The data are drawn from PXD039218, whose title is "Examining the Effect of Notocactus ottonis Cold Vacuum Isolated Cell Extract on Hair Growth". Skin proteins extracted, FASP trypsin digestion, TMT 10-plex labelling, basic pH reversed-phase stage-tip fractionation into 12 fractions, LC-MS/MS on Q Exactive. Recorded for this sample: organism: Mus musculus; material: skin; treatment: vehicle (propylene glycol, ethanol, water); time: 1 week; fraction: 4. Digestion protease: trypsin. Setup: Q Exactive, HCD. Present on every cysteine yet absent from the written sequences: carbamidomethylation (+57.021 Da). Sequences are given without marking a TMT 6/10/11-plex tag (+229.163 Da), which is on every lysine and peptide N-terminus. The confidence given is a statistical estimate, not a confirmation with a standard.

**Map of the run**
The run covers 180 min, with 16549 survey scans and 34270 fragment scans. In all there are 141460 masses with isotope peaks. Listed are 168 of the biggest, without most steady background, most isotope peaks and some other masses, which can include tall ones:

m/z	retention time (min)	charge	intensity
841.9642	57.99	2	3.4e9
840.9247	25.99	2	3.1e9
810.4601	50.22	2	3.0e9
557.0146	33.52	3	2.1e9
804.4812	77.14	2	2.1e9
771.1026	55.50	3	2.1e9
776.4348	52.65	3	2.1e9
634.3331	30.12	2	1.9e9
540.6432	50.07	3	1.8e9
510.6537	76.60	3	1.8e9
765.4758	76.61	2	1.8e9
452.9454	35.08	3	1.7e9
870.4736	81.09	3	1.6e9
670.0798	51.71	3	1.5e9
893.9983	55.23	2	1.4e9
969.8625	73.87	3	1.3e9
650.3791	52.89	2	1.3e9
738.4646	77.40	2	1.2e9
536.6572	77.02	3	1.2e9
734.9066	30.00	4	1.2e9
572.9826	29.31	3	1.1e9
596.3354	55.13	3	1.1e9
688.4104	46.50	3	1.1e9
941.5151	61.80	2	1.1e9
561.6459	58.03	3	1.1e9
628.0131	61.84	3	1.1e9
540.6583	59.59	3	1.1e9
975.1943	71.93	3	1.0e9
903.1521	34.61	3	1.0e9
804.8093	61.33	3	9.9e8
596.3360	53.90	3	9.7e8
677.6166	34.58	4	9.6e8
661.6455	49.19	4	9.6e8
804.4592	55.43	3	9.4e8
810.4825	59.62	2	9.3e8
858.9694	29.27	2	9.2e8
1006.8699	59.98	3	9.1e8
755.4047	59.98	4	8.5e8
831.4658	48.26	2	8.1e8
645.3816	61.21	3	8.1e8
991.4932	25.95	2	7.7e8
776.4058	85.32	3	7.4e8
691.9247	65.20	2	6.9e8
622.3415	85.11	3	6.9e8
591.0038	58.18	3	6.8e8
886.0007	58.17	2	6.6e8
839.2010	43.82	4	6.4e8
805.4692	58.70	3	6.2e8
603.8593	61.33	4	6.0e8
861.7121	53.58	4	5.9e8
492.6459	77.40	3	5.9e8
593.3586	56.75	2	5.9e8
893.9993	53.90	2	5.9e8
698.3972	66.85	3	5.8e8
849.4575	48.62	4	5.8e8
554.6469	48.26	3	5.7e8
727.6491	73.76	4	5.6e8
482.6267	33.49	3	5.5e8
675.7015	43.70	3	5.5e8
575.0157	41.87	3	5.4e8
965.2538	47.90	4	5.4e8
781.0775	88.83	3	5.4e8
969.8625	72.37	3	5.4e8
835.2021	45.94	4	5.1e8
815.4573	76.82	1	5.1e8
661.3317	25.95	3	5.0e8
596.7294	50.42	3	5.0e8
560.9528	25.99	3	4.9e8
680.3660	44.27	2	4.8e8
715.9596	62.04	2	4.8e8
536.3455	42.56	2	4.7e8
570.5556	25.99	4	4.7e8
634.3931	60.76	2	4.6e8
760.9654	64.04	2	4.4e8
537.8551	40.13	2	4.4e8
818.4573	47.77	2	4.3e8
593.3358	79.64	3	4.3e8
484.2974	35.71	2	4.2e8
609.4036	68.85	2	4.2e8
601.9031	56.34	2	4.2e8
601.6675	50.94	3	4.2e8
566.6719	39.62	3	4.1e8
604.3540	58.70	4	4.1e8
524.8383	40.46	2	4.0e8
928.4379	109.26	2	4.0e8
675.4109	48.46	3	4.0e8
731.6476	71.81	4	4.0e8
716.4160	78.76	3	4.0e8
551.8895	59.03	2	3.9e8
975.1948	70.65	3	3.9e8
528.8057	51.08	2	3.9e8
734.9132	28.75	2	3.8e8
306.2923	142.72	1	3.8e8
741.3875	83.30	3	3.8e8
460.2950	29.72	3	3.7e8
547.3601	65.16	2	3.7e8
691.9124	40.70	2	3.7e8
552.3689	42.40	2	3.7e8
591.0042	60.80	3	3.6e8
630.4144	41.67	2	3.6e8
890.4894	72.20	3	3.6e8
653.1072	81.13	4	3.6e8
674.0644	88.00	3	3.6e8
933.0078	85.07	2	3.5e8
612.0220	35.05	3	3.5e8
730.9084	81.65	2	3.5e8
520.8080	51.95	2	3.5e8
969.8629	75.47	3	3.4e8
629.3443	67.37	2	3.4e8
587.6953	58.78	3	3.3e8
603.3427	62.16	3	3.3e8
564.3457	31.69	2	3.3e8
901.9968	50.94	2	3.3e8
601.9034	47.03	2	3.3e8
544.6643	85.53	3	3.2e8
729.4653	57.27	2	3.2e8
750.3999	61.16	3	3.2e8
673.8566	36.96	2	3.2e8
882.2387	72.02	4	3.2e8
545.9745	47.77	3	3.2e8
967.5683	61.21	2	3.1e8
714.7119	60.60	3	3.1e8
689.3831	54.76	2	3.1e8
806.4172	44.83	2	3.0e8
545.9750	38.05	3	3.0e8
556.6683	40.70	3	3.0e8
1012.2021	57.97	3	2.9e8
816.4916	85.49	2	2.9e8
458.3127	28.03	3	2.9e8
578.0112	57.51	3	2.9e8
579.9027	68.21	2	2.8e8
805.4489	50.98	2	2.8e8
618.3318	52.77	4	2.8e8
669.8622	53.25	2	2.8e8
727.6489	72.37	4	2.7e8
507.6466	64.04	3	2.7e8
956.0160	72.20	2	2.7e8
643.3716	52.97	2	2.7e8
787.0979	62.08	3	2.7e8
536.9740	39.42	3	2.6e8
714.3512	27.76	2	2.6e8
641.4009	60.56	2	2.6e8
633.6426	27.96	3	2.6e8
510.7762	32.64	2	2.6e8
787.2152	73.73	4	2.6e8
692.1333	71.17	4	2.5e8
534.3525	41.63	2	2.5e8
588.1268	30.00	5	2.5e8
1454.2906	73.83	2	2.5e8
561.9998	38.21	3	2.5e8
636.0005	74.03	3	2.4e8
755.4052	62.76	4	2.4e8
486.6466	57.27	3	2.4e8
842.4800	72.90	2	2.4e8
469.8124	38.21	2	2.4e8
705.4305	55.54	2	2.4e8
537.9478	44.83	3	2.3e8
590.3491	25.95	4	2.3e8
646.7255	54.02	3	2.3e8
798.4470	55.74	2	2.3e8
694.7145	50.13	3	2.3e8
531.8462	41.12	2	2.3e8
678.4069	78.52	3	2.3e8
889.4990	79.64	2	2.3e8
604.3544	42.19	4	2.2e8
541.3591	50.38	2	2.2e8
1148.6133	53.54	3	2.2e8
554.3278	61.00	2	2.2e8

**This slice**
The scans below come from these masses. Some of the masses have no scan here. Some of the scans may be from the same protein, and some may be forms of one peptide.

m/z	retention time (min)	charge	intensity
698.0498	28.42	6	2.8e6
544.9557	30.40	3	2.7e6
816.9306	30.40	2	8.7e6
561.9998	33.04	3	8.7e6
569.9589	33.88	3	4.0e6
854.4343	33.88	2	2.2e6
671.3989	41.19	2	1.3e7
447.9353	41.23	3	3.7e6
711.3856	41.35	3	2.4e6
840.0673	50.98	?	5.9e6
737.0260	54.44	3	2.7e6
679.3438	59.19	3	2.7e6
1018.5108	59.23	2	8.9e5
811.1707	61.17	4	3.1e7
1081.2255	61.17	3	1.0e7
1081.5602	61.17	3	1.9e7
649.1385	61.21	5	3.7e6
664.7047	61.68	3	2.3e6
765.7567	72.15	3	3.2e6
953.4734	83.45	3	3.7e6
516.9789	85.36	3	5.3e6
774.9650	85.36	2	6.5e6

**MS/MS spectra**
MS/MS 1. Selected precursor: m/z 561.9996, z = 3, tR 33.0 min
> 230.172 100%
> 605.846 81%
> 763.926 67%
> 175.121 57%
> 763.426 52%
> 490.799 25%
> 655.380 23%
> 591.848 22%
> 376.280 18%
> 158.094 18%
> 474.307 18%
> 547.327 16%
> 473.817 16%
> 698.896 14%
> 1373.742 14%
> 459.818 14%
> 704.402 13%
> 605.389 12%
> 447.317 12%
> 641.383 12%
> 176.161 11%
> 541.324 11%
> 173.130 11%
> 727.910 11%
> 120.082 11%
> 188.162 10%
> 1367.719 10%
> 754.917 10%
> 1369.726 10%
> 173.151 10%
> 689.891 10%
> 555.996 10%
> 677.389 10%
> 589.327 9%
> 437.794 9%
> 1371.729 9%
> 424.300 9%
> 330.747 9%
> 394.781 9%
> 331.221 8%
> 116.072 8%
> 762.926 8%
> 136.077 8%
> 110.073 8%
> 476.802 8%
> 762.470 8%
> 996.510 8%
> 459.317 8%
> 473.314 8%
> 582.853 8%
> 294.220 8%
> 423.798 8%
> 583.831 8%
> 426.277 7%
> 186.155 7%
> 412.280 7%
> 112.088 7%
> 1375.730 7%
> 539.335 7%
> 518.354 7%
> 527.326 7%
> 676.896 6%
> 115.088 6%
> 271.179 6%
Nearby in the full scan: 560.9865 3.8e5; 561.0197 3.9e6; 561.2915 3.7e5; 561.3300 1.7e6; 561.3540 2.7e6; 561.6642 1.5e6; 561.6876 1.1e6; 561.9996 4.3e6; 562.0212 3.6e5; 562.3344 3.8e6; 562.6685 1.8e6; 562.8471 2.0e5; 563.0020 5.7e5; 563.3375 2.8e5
Assigned peaks:
- y1, 175.121
- y4, 474.307
- y6, 704.402
- y8, 996.510
- y9²⁺, 677.389
- b1, 331.221
- b3²⁺, 426.277
- b4²⁺, 490.799
- b5²⁺, 541.324
- b6²⁺, 605.846
- b7²⁺, 655.380
- b8²⁺, 698.896
- y1-NH3, 158.094
- y2-NH3, 271.179
- b8-H2O²⁺, 689.891
- precursor-H2O³⁺, 555.996
- imm(R-NH3), 112.088
- imm(Y), 136.077
- whole tag, 230.172
Rank 1: TKYETEVSLR
Est. probability: 99%
From: Keratin, type I cuticular Ha5 (Krt35, Q497I4, Mus musculus) (or a close relative)

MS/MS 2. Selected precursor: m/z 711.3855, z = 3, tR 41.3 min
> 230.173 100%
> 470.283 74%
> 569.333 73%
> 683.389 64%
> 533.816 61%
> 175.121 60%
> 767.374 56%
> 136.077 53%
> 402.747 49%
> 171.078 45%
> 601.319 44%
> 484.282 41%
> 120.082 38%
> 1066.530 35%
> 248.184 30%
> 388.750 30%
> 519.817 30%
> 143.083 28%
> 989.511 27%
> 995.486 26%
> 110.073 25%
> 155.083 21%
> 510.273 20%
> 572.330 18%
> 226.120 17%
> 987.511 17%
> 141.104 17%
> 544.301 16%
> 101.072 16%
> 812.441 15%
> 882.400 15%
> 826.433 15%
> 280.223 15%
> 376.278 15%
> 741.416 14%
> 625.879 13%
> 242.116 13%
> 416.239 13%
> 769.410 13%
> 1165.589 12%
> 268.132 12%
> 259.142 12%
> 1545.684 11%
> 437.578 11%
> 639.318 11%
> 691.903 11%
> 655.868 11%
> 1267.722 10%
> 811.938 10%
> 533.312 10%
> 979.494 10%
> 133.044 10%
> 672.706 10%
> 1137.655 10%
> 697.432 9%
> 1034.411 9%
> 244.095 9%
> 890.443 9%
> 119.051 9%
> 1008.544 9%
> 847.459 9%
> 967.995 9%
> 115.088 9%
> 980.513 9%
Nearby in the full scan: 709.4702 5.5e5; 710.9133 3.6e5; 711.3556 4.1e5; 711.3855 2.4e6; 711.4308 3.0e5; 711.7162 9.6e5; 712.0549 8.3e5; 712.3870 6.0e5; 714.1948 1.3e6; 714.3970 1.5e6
Assigned peaks:
- y1, 175.121
- y4, 510.273
- y5, 639.318
- y6, 767.374
- y7, 882.400
- y8, 995.486
- y9, 1066.530
- y10, 1165.589
- y13, 1545.684
- b3²⁺, 402.747
- b4²⁺, 484.282
- b5²⁺, 533.816
- b6, 1137.655
- b6²⁺, 569.333
- b7²⁺, 625.879
- b8²⁺, 683.389
- b10²⁺, 811.938
- b11²⁺, 847.459
- y2-NH3, 259.142
- internal DQ, 244.095
- imm(Q), 101.072
- imm(C(cam)), 133.044
- imm(Y), 136.077
- whole tag, 230.173
- b10²⁺ 13C, 812.441
Rank 1: KGCYVALDQEAYTR
Est. probability: 99%
From: Long-chain fatty acid transport protein 4 (Slc27a4, Q91VE0, Mus musculus)

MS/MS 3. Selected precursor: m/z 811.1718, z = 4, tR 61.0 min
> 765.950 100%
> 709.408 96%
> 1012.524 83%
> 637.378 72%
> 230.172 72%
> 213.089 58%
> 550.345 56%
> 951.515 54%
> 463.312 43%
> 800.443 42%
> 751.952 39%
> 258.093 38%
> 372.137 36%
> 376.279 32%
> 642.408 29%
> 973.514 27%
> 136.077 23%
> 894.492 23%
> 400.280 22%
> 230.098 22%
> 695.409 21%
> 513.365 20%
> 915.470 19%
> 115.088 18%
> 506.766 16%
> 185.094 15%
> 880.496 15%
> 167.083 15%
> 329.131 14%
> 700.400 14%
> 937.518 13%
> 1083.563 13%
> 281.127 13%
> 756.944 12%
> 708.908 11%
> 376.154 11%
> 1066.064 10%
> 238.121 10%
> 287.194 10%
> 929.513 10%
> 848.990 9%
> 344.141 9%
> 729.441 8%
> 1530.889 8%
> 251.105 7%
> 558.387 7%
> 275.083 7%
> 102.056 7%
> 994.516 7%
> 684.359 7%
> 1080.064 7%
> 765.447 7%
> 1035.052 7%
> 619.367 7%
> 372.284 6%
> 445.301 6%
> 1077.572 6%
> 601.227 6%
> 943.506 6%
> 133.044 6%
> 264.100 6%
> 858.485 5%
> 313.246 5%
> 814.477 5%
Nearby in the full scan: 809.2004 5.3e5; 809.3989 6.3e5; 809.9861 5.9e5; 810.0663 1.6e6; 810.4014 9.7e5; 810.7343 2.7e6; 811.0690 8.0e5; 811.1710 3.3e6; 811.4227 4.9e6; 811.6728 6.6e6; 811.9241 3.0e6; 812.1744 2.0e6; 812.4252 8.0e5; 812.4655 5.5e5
Assigned peaks:
- y1, 376.279
- y2, 463.312
- y3, 550.345
- y4, 637.378
- y5, 800.443
- y6, 915.470
- y7, 1012.524
- y7²⁺, 506.766
- y8, 1083.563
- b1, 287.194
- b2, 400.280
- b3, 513.365
- b4, 642.408
- b5, 729.441
- b6, 858.485
- b7, 973.514
- b9²⁺, 709.408
- b10, 1530.889
- b10²⁺, 765.950
- b11²⁺, 814.477
- b12²⁺, 894.492
- b13²⁺, 951.515
- b15²⁺, 1080.064
- y2-H2O, 445.301
- y4-H2O, 619.367
- y7-H2O, 994.516
- b9-H2O²⁺, 700.400
- b10-H2O²⁺, 756.944
- a2, 372.284
- internal PD-CO, 185.094
- internal PD, 213.089
- internal PC-CO, 230.098
- internal YS, 251.105
- internal PC, 258.093
- internal CN, 275.083
- internal PCA, 329.131
- internal PCN, 372.137
- internal PDY, 376.154
- internal SKL, 558.387
- imm(E), 102.056
- imm(C(cam)), 133.044
- imm(Y), 136.077
- whole tag, 230.172
Rank 1: GLLESEDSKLPCNPCAPDYSSSK
Est. probability: 99%
From: Keratin, type I cuticular Ha5 (Krt35, Q497I4, Mus musculus) (or a close relative)

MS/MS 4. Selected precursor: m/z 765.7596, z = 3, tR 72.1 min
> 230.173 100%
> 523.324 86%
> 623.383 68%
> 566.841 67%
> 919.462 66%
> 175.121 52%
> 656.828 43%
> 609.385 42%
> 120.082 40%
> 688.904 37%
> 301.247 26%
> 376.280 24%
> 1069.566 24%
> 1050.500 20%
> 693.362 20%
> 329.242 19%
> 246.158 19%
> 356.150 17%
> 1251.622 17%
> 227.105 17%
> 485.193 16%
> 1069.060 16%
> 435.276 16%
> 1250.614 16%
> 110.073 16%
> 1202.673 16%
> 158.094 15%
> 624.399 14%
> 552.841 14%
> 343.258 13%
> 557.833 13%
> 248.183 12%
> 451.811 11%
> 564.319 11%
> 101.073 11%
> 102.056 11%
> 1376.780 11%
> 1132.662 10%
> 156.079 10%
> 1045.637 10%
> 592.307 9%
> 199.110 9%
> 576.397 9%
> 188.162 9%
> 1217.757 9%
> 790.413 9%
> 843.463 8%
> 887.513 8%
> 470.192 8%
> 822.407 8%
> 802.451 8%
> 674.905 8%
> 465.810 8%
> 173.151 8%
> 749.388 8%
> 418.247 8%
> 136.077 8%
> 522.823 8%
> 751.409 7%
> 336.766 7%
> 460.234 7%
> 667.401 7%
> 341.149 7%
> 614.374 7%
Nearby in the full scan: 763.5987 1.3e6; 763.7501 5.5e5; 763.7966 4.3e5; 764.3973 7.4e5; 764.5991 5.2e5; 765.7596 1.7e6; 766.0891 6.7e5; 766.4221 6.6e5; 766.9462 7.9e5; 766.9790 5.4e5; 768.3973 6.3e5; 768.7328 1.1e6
Assigned peaks:
- y1, 175.121
- y3, 435.276
- y4, 564.319
- y5, 693.362
- y6, 822.407
- y7, 919.462
- y7²⁺, 460.234
- y8, 1050.500
- y10, 1250.614
- b1, 343.258
- b4²⁺, 465.810
- b5, 1045.637
- b5²⁺, 523.324
- b6, 1132.662
- b6²⁺, 566.841
- b7²⁺, 623.383
- b8²⁺, 688.904
- y1-NH3, 158.094
- y3-NH3, 418.247
- b6-H2O²⁺, 557.833
- b7-H2O²⁺, 614.374
- internal PE-CO, 199.110
- internal PE, 227.105
- internal PEE, 356.150
- internal PEEE, 485.193
- imm(E), 102.056
- imm(F), 120.082
- whole tag, 230.173
- y10 13C, 1251.622
Rank 1: LKTEDSLMPEEEFLR
Est. probability: 99%
From: Splicing factor 3A subunit 1 (Sf3a1, Q8K4Z5, Mus musculus)

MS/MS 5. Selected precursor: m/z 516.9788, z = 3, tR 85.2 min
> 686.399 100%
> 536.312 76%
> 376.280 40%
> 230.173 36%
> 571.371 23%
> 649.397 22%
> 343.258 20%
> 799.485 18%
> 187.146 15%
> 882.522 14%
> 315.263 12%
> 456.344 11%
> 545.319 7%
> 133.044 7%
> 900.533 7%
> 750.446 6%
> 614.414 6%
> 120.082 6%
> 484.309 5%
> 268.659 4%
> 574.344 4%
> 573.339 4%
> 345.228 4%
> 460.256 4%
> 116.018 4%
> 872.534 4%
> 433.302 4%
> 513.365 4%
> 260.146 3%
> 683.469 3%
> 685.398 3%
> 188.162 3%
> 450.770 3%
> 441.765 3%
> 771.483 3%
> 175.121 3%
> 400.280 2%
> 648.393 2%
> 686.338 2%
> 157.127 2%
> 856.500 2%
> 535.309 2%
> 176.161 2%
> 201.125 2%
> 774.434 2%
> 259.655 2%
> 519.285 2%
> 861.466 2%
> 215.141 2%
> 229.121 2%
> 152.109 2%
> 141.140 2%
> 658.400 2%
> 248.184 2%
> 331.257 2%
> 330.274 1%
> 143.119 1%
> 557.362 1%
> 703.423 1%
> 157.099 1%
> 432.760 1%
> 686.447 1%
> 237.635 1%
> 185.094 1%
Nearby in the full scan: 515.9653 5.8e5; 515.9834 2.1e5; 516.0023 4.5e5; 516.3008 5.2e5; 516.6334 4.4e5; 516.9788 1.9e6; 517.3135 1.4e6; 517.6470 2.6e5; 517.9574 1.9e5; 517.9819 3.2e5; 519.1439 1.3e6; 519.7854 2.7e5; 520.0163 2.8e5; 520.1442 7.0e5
Assigned peaks:
- y1, 376.280
- y2, 536.312
- y2²⁺, 268.659
- y3, 649.397
- y4, 750.446
- b1, 343.258
- b2, 456.344
- b3, 571.371
- b4, 686.399
- b5, 799.485
- b6, 900.533
- y2-NH3, 519.285
- y2-NH3²⁺, 260.146
- b6-H2O, 882.522
- a1, 315.263
- a6, 872.534
- internal LT-CO, 187.146
- internal LD-CO, 201.125
- internal LT, 215.141
- internal LD, 229.121
- imm(C(cam)), 133.044
- whole tag, 230.173
Rank 1: ILDDLTLCK
Est. probability: 99%
From: Keratin, type I cuticular Ha5 (Krt35, Q497I4, Mus musculus) (or a close relative)
Likely co-fragmented peptide: SLDLDSIIDAVR/3 at m/z 515.97, with y1 175.121, y3 345.228, y4 460.256, b3 545.319, y5 573.339, b4 658.400

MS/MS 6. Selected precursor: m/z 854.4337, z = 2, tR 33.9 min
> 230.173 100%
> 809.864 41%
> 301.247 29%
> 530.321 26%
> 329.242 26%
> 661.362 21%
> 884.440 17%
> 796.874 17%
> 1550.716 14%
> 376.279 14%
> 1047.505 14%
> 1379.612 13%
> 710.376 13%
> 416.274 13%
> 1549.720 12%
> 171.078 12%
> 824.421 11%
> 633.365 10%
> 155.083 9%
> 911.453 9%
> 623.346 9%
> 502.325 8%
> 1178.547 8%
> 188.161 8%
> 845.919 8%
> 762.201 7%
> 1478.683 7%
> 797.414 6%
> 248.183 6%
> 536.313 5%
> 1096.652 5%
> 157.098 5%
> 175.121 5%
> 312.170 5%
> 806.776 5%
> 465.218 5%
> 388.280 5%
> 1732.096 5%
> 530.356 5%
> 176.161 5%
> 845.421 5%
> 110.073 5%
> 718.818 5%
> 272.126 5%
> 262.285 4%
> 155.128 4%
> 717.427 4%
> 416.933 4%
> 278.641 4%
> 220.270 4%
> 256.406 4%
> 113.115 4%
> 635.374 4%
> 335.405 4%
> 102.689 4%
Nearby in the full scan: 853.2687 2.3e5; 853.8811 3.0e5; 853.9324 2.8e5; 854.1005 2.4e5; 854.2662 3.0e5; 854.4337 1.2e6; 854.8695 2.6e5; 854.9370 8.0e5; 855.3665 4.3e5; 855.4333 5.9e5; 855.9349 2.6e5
Assigned peaks:
- y1, 376.279
- y2, 536.313
- y3, 623.346
- y4, 710.376
- y5, 797.414
- y6, 884.440
- y7, 1047.505
- y8, 1178.547
- y10, 1379.612
- b1, 329.242
- b2, 416.274
- b3, 530.321
- b4, 661.362
- b5, 824.421
- b6, 911.453
- a1, 301.247
- a2, 388.280
- a3, 502.325
- a4, 633.365
- precursor-H2O²⁺, 845.421
- precursor-NH3²⁺, 845.919
- whole tag, 230.173
Rank 1: VSNMYSSSSCK
Est. probability: 99%
From: Keratin, type I cuticular Ha5 (Krt35, Q497I4, Mus musculus) (or a close relative)

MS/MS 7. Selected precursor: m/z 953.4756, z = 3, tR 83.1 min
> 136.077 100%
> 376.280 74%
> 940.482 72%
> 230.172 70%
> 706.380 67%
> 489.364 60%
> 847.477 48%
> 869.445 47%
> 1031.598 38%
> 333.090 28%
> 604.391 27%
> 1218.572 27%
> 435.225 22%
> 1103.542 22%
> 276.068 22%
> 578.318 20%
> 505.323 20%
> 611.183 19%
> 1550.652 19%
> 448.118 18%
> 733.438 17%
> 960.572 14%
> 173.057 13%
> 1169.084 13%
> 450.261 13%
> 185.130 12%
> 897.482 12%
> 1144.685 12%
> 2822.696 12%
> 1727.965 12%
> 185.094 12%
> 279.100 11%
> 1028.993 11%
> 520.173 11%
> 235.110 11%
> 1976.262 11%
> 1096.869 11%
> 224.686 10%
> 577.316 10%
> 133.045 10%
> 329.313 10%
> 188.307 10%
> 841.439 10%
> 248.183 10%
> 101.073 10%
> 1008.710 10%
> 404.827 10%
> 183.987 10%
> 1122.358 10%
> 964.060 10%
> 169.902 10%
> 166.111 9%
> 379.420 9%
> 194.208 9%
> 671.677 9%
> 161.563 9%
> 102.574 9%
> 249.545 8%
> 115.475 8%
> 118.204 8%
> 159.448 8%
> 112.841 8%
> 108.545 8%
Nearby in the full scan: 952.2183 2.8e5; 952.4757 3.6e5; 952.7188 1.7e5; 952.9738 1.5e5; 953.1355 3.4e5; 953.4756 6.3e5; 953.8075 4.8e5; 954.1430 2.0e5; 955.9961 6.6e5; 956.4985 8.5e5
Assigned peaks:
- y1, 376.280
- y2, 489.364
- y3, 604.391
- y4, 733.438
- y5, 847.477
- y6, 960.572
- y7, 1031.598
- y8, 1144.685
- b2, 450.261
- b3, 578.318
- b4, 706.380
- b5, 869.445
- b6, 940.482
- b7, 1103.542
- b8, 1218.572
- b11, 1550.652
- internal DG, 173.057
- internal IA, 185.130
- internal YA, 235.110
- internal CD, 276.068
- internal YD, 279.100
- internal DGC, 333.090
- internal DGCD, 448.118
- imm(Q), 101.073
- imm(C(cam)), 133.045
- imm(Y), 136.077
- whole tag, 230.172
Rank 1: GYQQYAYDGCDYIALNEDLK via the M+1 peak
Est. probability: 90%

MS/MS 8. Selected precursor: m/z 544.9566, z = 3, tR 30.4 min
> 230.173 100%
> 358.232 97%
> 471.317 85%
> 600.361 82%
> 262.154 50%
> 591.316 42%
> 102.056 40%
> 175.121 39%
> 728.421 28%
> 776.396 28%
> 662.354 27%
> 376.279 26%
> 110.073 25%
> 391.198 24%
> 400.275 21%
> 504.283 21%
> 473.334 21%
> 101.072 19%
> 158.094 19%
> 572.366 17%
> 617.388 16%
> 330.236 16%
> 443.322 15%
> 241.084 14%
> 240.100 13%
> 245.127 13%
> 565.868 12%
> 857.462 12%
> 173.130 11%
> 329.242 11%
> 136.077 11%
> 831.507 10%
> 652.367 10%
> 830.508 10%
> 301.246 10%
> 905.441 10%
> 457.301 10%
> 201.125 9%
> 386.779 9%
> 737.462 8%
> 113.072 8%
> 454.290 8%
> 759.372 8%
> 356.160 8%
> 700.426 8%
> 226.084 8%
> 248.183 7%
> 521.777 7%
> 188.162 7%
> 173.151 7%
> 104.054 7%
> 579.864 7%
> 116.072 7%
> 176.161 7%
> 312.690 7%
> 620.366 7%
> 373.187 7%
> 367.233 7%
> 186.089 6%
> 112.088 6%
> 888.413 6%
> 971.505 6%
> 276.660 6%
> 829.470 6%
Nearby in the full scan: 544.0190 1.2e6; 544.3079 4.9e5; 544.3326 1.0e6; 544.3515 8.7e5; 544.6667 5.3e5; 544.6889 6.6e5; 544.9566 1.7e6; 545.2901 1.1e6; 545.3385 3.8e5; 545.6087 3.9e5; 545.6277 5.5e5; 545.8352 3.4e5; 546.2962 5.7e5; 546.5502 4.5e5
Assigned peaks:
- y1, 175.121
- y2, 262.154
- y3, 391.198
- y4, 504.283
- y5, 591.316
- y6, 662.354
- y7, 776.396
- y8, 905.441
- b1, 358.232
- b2, 471.317
- b3, 600.361
- b4, 728.421
- b5, 857.462
- b6, 971.505
- y1-NH3, 158.094
- y2-NH3, 245.127
- y3-H2O, 373.187
- y7-NH3, 759.372
- y8-NH3, 888.413
- b2-NH3, 454.290
- a1, 330.236
- a2, 443.322
- a3, 572.366
- a4, 700.426
- a5, 829.470
- internal SL-CO, 173.130
- internal NA, 186.089
- internal SL, 201.125
- imm(Q), 101.072
- imm(E), 102.056
- imm(R-NH3), 112.088
- whole tag, 230.173
Rank 1: QLEQENASLESR
Est. probability: 99%
From: Keratin, type I cuticular Ha5 (Krt35, Q497I4, Mus musculus) (or a close relative)

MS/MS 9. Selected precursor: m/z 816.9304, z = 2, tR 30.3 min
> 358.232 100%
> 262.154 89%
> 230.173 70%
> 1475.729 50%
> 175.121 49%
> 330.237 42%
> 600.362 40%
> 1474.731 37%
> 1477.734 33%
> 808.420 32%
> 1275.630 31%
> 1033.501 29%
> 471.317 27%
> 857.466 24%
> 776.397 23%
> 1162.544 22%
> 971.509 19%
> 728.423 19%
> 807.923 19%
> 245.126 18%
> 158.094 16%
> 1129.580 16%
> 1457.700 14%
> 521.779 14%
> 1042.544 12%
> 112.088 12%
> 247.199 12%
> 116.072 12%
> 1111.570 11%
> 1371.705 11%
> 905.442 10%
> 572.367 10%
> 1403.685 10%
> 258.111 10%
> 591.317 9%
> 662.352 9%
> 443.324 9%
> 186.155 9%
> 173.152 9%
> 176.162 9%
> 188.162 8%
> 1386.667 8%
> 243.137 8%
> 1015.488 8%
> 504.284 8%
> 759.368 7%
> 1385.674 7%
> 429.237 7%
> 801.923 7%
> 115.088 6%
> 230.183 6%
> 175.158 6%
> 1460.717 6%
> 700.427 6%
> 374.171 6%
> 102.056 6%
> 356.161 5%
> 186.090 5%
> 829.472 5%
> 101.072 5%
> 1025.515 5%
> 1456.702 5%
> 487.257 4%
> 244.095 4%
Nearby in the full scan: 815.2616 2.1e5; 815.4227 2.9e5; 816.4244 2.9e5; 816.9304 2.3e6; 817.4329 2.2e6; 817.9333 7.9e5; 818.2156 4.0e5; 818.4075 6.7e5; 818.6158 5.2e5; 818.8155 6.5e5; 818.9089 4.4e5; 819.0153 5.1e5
The same neutral mass as scan 8, in a different charge state and at about the same time. Shared peaks include scan 8's b6, y1, y2, y4, y5, y6, y7 and y8.
Assigned peaks:
- y1, 175.121
- y2, 262.154
- y4, 504.284
- y5, 591.317
- y6, 662.352
- y7, 776.397
- y8, 905.442
- y9, 1033.501
- y10, 1162.544
- y11, 1275.630
- b1, 358.232
- b2, 471.317
- b3, 600.362
- b4, 728.423
- b5, 857.466
- b6, 971.509
- b7, 1042.544
- b8, 1129.580
- b10, 1371.705
- y1-NH3, 158.094
- y2-NH3, 245.126
- y3-NH3, 374.171
- y4-NH3, 487.257
- y7-NH3, 759.368
- y9-H2O, 1015.488
- b7-NH3, 1025.515
- b8-H2O, 1111.570
- a1, 330.237
- a2, 443.324
- a3, 572.367
- a4, 700.427
- a5, 829.472
- precursor-H2O²⁺, 807.923
- precursor-NH3²⁺, 808.420
- internal NA, 186.090
- internal LE, 243.137
- internal EN, 244.095
- internal EQ, 258.111
- imm(Q), 101.072
- imm(E), 102.056
- imm(R-NH3), 112.088
- whole tag, 230.173
Rank 1: QLEQENASLESR
Est. probability: 99%
From: Keratin, type I cuticular Ha5 (Krt35, Q497I4, Mus musculus) (or a close relative)

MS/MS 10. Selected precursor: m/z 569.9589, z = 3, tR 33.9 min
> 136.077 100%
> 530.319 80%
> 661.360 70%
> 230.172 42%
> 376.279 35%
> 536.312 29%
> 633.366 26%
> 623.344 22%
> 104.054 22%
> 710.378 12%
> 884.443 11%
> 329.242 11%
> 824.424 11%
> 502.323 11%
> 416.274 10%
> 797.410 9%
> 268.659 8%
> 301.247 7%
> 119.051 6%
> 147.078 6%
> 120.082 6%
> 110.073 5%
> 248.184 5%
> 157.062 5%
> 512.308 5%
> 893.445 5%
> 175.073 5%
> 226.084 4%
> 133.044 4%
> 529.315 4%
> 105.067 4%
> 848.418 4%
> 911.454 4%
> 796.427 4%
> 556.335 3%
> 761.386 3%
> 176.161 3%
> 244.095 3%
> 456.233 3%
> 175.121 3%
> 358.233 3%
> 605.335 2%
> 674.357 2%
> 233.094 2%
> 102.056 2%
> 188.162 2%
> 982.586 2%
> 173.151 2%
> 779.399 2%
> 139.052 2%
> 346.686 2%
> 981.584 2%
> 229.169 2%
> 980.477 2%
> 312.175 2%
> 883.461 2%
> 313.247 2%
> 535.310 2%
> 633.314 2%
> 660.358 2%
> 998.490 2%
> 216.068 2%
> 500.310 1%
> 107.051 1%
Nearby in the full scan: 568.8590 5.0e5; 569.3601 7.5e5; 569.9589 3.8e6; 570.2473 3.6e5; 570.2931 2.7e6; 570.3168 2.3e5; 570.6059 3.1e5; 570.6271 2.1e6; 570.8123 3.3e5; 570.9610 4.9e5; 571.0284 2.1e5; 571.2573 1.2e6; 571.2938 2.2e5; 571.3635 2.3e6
Same neutral mass as scan 6, in a different charge state and at about the same time. The peaks in common include that scan's b5, b6, y1, y2, y3, y4, y5 and y6.
Assigned peaks:
- y1, 376.279
- y2, 536.312
- y2²⁺, 268.659
- y3, 623.344
- y3²⁺, 312.175
- y4, 710.378
- y5, 797.410
- y6, 884.443
- b1, 329.242
- b2, 416.274
- b3, 530.319
- b4, 661.360
- b5, 824.424
- b6, 911.454
- b7, 998.490
- y3-H2O, 605.335
- y4-H2O²⁺, 346.686
- y5-H2O, 779.399
- b3-H2O, 512.308
- b6-H2O, 893.445
- b7-H2O, 980.477
- a1, 301.247
- a3, 502.323
- a4, 633.366
- a5, 796.427
- a6, 883.461
- internal SS-CO, 147.078
- internal SS-H2O, 157.062
- internal SS, 175.073
- imm(M), 104.054
- imm(C(cam)), 133.044
- imm(Y), 136.077
- whole tag, 230.172
Rank 1: VSNMYSSSSCK
Est. probability: 99%
From: Keratin, type I cuticular Ha5 (Krt35, Q497I4, Mus musculus) (or a close relative)

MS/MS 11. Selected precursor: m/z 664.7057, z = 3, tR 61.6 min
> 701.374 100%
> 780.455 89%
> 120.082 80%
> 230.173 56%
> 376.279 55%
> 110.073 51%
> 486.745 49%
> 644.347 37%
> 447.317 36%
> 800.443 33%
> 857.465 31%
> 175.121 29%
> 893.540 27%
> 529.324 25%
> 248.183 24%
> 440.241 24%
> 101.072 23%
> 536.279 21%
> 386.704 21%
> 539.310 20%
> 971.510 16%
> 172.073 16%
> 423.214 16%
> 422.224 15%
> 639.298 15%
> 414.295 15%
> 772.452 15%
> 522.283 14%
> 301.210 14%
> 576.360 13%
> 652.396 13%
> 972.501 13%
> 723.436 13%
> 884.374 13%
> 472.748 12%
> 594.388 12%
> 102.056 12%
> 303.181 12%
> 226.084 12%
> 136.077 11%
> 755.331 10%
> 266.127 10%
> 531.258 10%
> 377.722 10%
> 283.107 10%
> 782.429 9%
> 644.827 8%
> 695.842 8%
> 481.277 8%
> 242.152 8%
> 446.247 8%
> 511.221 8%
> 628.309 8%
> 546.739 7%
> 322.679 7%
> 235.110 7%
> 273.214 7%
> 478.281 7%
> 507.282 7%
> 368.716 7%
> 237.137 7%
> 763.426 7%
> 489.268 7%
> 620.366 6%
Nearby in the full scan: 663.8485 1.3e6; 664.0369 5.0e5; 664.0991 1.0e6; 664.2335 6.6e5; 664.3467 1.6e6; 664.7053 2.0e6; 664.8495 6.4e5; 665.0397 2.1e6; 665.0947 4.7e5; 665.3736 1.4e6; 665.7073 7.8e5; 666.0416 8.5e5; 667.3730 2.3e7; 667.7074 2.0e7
Assigned peaks:
- y1, 175.121
- y2, 303.181
- y3, 440.241
- y4, 539.310
- y5, 652.396
- y6, 723.436
- y7, 780.455
- y8, 893.540
- b1, 301.210
- b2, 414.295
- b3, 529.324
- b4, 644.347
- b5, 701.374
- b6, 800.443
- b7, 857.465
- b8, 971.510
- y3-NH3, 423.214
- y4-NH3, 522.283
- y7-NH3, 763.426
- b6-H2O, 782.429
- a1, 273.214
- a6, 772.452
- internal GN, 172.073
- internal VH, 237.137
- internal QL, 242.152
- internal HQ, 266.127
- internal LVHQ, 478.281
- imm(Q), 101.072
- imm(H), 110.073
- whole tag, 230.173
Rank 1: ALDDGVGNQLGALVHQR
Est. probability: 99%
From: Far upstream element (FUSE) binding protein 3 (Fubp3, Q3TIX6, Mus musculus)

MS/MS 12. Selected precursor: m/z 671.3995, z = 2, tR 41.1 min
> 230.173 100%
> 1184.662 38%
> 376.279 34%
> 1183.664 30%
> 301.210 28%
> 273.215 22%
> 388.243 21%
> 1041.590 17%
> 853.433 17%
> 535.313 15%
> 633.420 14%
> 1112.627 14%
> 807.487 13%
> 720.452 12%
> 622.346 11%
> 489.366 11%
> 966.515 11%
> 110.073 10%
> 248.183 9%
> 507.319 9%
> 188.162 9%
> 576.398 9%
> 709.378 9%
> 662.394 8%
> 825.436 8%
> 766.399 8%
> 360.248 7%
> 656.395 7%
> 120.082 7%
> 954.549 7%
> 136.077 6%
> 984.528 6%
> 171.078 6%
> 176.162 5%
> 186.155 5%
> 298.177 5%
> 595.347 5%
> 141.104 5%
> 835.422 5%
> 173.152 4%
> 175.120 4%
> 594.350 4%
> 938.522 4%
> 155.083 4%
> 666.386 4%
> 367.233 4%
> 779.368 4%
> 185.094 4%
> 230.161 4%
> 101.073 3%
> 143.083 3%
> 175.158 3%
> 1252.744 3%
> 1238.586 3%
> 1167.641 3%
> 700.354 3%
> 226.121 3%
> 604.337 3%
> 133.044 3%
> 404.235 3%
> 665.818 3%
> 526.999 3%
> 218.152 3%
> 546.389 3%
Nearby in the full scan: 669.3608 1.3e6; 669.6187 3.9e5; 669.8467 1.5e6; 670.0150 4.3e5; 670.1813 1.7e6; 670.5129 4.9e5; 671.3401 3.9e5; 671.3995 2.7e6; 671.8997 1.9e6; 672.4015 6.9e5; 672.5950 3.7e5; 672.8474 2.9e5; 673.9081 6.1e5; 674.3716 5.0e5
Assigned peaks:
- y1, 376.279
- y2, 489.366
- y3, 576.398
- y4, 633.420
- y5, 720.452
- y6, 807.487
- y7, 954.549
- y8, 1041.590
- b1, 301.210
- b2, 388.243
- b3, 535.313
- b4, 622.346
- b5, 709.378
- b6, 766.399
- b7, 853.433
- b8, 966.515
- b4-H2O, 604.337
- b7-H2O, 835.422
- a1, 273.215
- a2, 360.248
- a3, 507.319
- a4, 594.350
- a7, 825.436
- a8, 938.522
- precursor-H2O²⁺, 662.394
- imm(F), 120.082
- whole tag, 230.173
Rank 1: ASFSSGSLK
Est. probability: 99%
From: Keratin, type I cuticular Ha5 (Krt35, Q497I4, Mus musculus) (or a close relative)

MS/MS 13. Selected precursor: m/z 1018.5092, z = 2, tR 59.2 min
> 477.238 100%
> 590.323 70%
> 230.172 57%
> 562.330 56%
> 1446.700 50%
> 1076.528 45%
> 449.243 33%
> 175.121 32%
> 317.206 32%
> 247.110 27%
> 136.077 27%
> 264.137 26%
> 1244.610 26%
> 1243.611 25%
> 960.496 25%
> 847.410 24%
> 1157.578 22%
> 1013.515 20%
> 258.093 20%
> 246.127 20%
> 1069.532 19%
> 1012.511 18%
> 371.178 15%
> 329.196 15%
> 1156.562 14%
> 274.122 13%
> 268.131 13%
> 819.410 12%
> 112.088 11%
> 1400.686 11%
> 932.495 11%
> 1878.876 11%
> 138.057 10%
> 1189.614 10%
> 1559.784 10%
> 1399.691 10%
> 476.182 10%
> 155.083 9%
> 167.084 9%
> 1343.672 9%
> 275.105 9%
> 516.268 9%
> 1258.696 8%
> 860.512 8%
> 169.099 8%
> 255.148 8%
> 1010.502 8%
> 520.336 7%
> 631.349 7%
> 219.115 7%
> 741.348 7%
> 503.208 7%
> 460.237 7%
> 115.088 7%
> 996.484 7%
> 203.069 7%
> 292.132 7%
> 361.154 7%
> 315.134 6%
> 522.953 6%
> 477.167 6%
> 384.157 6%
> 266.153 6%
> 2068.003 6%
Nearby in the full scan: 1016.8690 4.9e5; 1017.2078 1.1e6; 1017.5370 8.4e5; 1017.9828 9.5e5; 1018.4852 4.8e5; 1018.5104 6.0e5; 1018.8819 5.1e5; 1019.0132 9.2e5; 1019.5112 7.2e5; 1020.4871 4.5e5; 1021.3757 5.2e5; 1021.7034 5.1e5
Assigned peaks:
- y1, 175.121
- y11, 1076.528
- y12, 1189.614
- y14, 1446.700
- y15, 1559.784
- b1, 317.206
- b2, 477.238
- b3, 590.323
- b5, 847.410
- b6, 960.496
- a2, 449.243
- a3, 562.330
- a5, 819.410
- a6, 932.495
- internal PA, 169.099
- internal PC, 258.093
- internal CLP, 371.178
- imm(R-NH3), 112.088
- whole tag, 230.172
Rank 1: SCLPCLPAVSCSTGAAR
Est. probability: 90%
From: Keratin, type I cuticular Ha5 (Krt35, Q497I4, Mus musculus) (or a close relative)

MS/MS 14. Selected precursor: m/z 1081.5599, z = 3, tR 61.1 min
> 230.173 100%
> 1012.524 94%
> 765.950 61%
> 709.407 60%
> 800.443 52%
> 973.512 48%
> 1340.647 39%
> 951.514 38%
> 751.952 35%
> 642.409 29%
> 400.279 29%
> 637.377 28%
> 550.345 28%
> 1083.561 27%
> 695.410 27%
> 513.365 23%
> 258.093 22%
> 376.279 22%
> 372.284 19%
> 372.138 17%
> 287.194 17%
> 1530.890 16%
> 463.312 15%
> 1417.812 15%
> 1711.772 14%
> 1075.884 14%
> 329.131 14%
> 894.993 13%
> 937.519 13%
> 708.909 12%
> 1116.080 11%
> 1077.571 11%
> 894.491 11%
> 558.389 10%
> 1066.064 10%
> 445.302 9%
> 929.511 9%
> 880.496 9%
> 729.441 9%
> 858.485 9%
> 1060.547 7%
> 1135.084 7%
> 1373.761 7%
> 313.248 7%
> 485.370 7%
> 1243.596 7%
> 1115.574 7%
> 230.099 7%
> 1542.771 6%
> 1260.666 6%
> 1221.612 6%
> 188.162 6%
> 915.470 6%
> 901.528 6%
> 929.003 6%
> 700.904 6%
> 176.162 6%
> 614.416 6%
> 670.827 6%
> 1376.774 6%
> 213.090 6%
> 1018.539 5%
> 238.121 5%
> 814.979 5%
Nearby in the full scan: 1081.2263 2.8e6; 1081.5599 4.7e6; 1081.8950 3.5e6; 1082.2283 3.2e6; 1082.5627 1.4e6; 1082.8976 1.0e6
Assigned peaks:
- y1, 376.279
- y2, 463.312
- y3, 550.345
- y4, 637.377
- y5, 800.443
- y6, 915.470
- y7, 1012.524
- y8, 1083.561
- y9, 1243.596
- y10, 1340.647
- y10²⁺, 670.827
- y13, 1711.772
- y16²⁺, 1135.084
- b1, 287.194
- b2, 400.279
- b3, 513.365
- b4, 642.409
- b5, 729.441
- b6, 858.485
- b7, 973.512
- b8, 1060.547
- b9, 1417.812
- b9²⁺, 709.407
- b10, 1530.890
- b10²⁺, 765.950
- b12²⁺, 894.491
- b13²⁺, 951.514
- b16²⁺, 1115.574
- b18²⁺, 1221.612
- y2-H2O, 445.302
- a2, 372.284
- a3, 485.370
- a4, 614.416
- internal PD, 213.090
- internal PC-CO, 230.099
- internal PC, 258.093
- internal PCA, 329.131
- internal PCN, 372.138
- internal SKL, 558.389
- whole tag, 230.173
- b12²⁺ 13C, 894.993
- b16²⁺ 13C, 1116.080
Rank 1: GLLESEDSKLPCNPCAPDYSSSK via the M+1 peak
Est. probability: 99%
From: Keratin, type I cuticular Ha5 (Krt35, Q497I4, Mus musculus) (or a close relative)

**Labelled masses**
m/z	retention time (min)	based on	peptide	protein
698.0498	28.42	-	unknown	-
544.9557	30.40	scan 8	QLEQENASLESR	Krt35 (or a close relative)
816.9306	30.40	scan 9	QLEQENASLESR	Krt35 (or a close relative)
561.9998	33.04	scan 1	TKYETEVSLR	Krt35 (or a close relative)
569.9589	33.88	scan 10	VSNMYSSSSCK	Krt35 (or a close relative)
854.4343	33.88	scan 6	VSNMYSSSSCK	Krt35 (or a close relative)
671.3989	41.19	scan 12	ASFSSGSLK	Krt35 (or a close relative)
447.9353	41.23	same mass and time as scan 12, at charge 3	ASFSSGSLK	Krt35 (or a close relative)
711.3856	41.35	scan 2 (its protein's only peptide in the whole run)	KGCYVALDQEAYTR	Slc27a4 (rests on one peptide)
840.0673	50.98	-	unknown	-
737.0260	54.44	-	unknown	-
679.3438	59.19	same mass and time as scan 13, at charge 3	SCLPCLPAVSCSTGAAR	Krt35 (or a close relative)
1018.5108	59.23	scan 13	SCLPCLPAVSCSTGAAR	Krt35 (or a close relative)
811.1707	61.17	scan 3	GLLESEDSKLPCNPCAPDYSSSK	Krt35 (or a close relative)
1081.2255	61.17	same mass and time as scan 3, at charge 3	GLLESEDSKLPCNPCAPDYSSSK	Krt35 (or a close relative)
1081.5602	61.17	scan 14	GLLESEDSKLPCNPCAPDYSSSK via the M+1 peak	Krt35 (or a close relative)
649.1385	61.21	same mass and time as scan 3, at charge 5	GLLESEDSKLPCNPCAPDYSSSK	Krt35 (or a close relative)
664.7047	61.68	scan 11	ALDDGVGNQLGALVHQR	Fubp3
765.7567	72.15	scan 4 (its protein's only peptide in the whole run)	LKTEDSLMPEEEFLR	Sf3a1 (rests on one peptide)
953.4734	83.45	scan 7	GYQQYAYDGCDYIALNEDLK via the M+1 peak	-
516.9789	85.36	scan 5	ILDDLTLCK	Krt35 (or a close relative)
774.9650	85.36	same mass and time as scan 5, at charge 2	ILDDLTLCK	Krt35 (or a close relative)

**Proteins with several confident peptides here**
- Scans 1, 3, 5, 6, 8, 9, 10, 12, 13 and 14: 7 peptides of Keratin, type I cuticular Ha5 (Krt35, Q497I4, Mus musculus). These scans cover residues 8-16, 28-38, 117-128, 184-193, 206-214 and 399-438 of its 455 residues.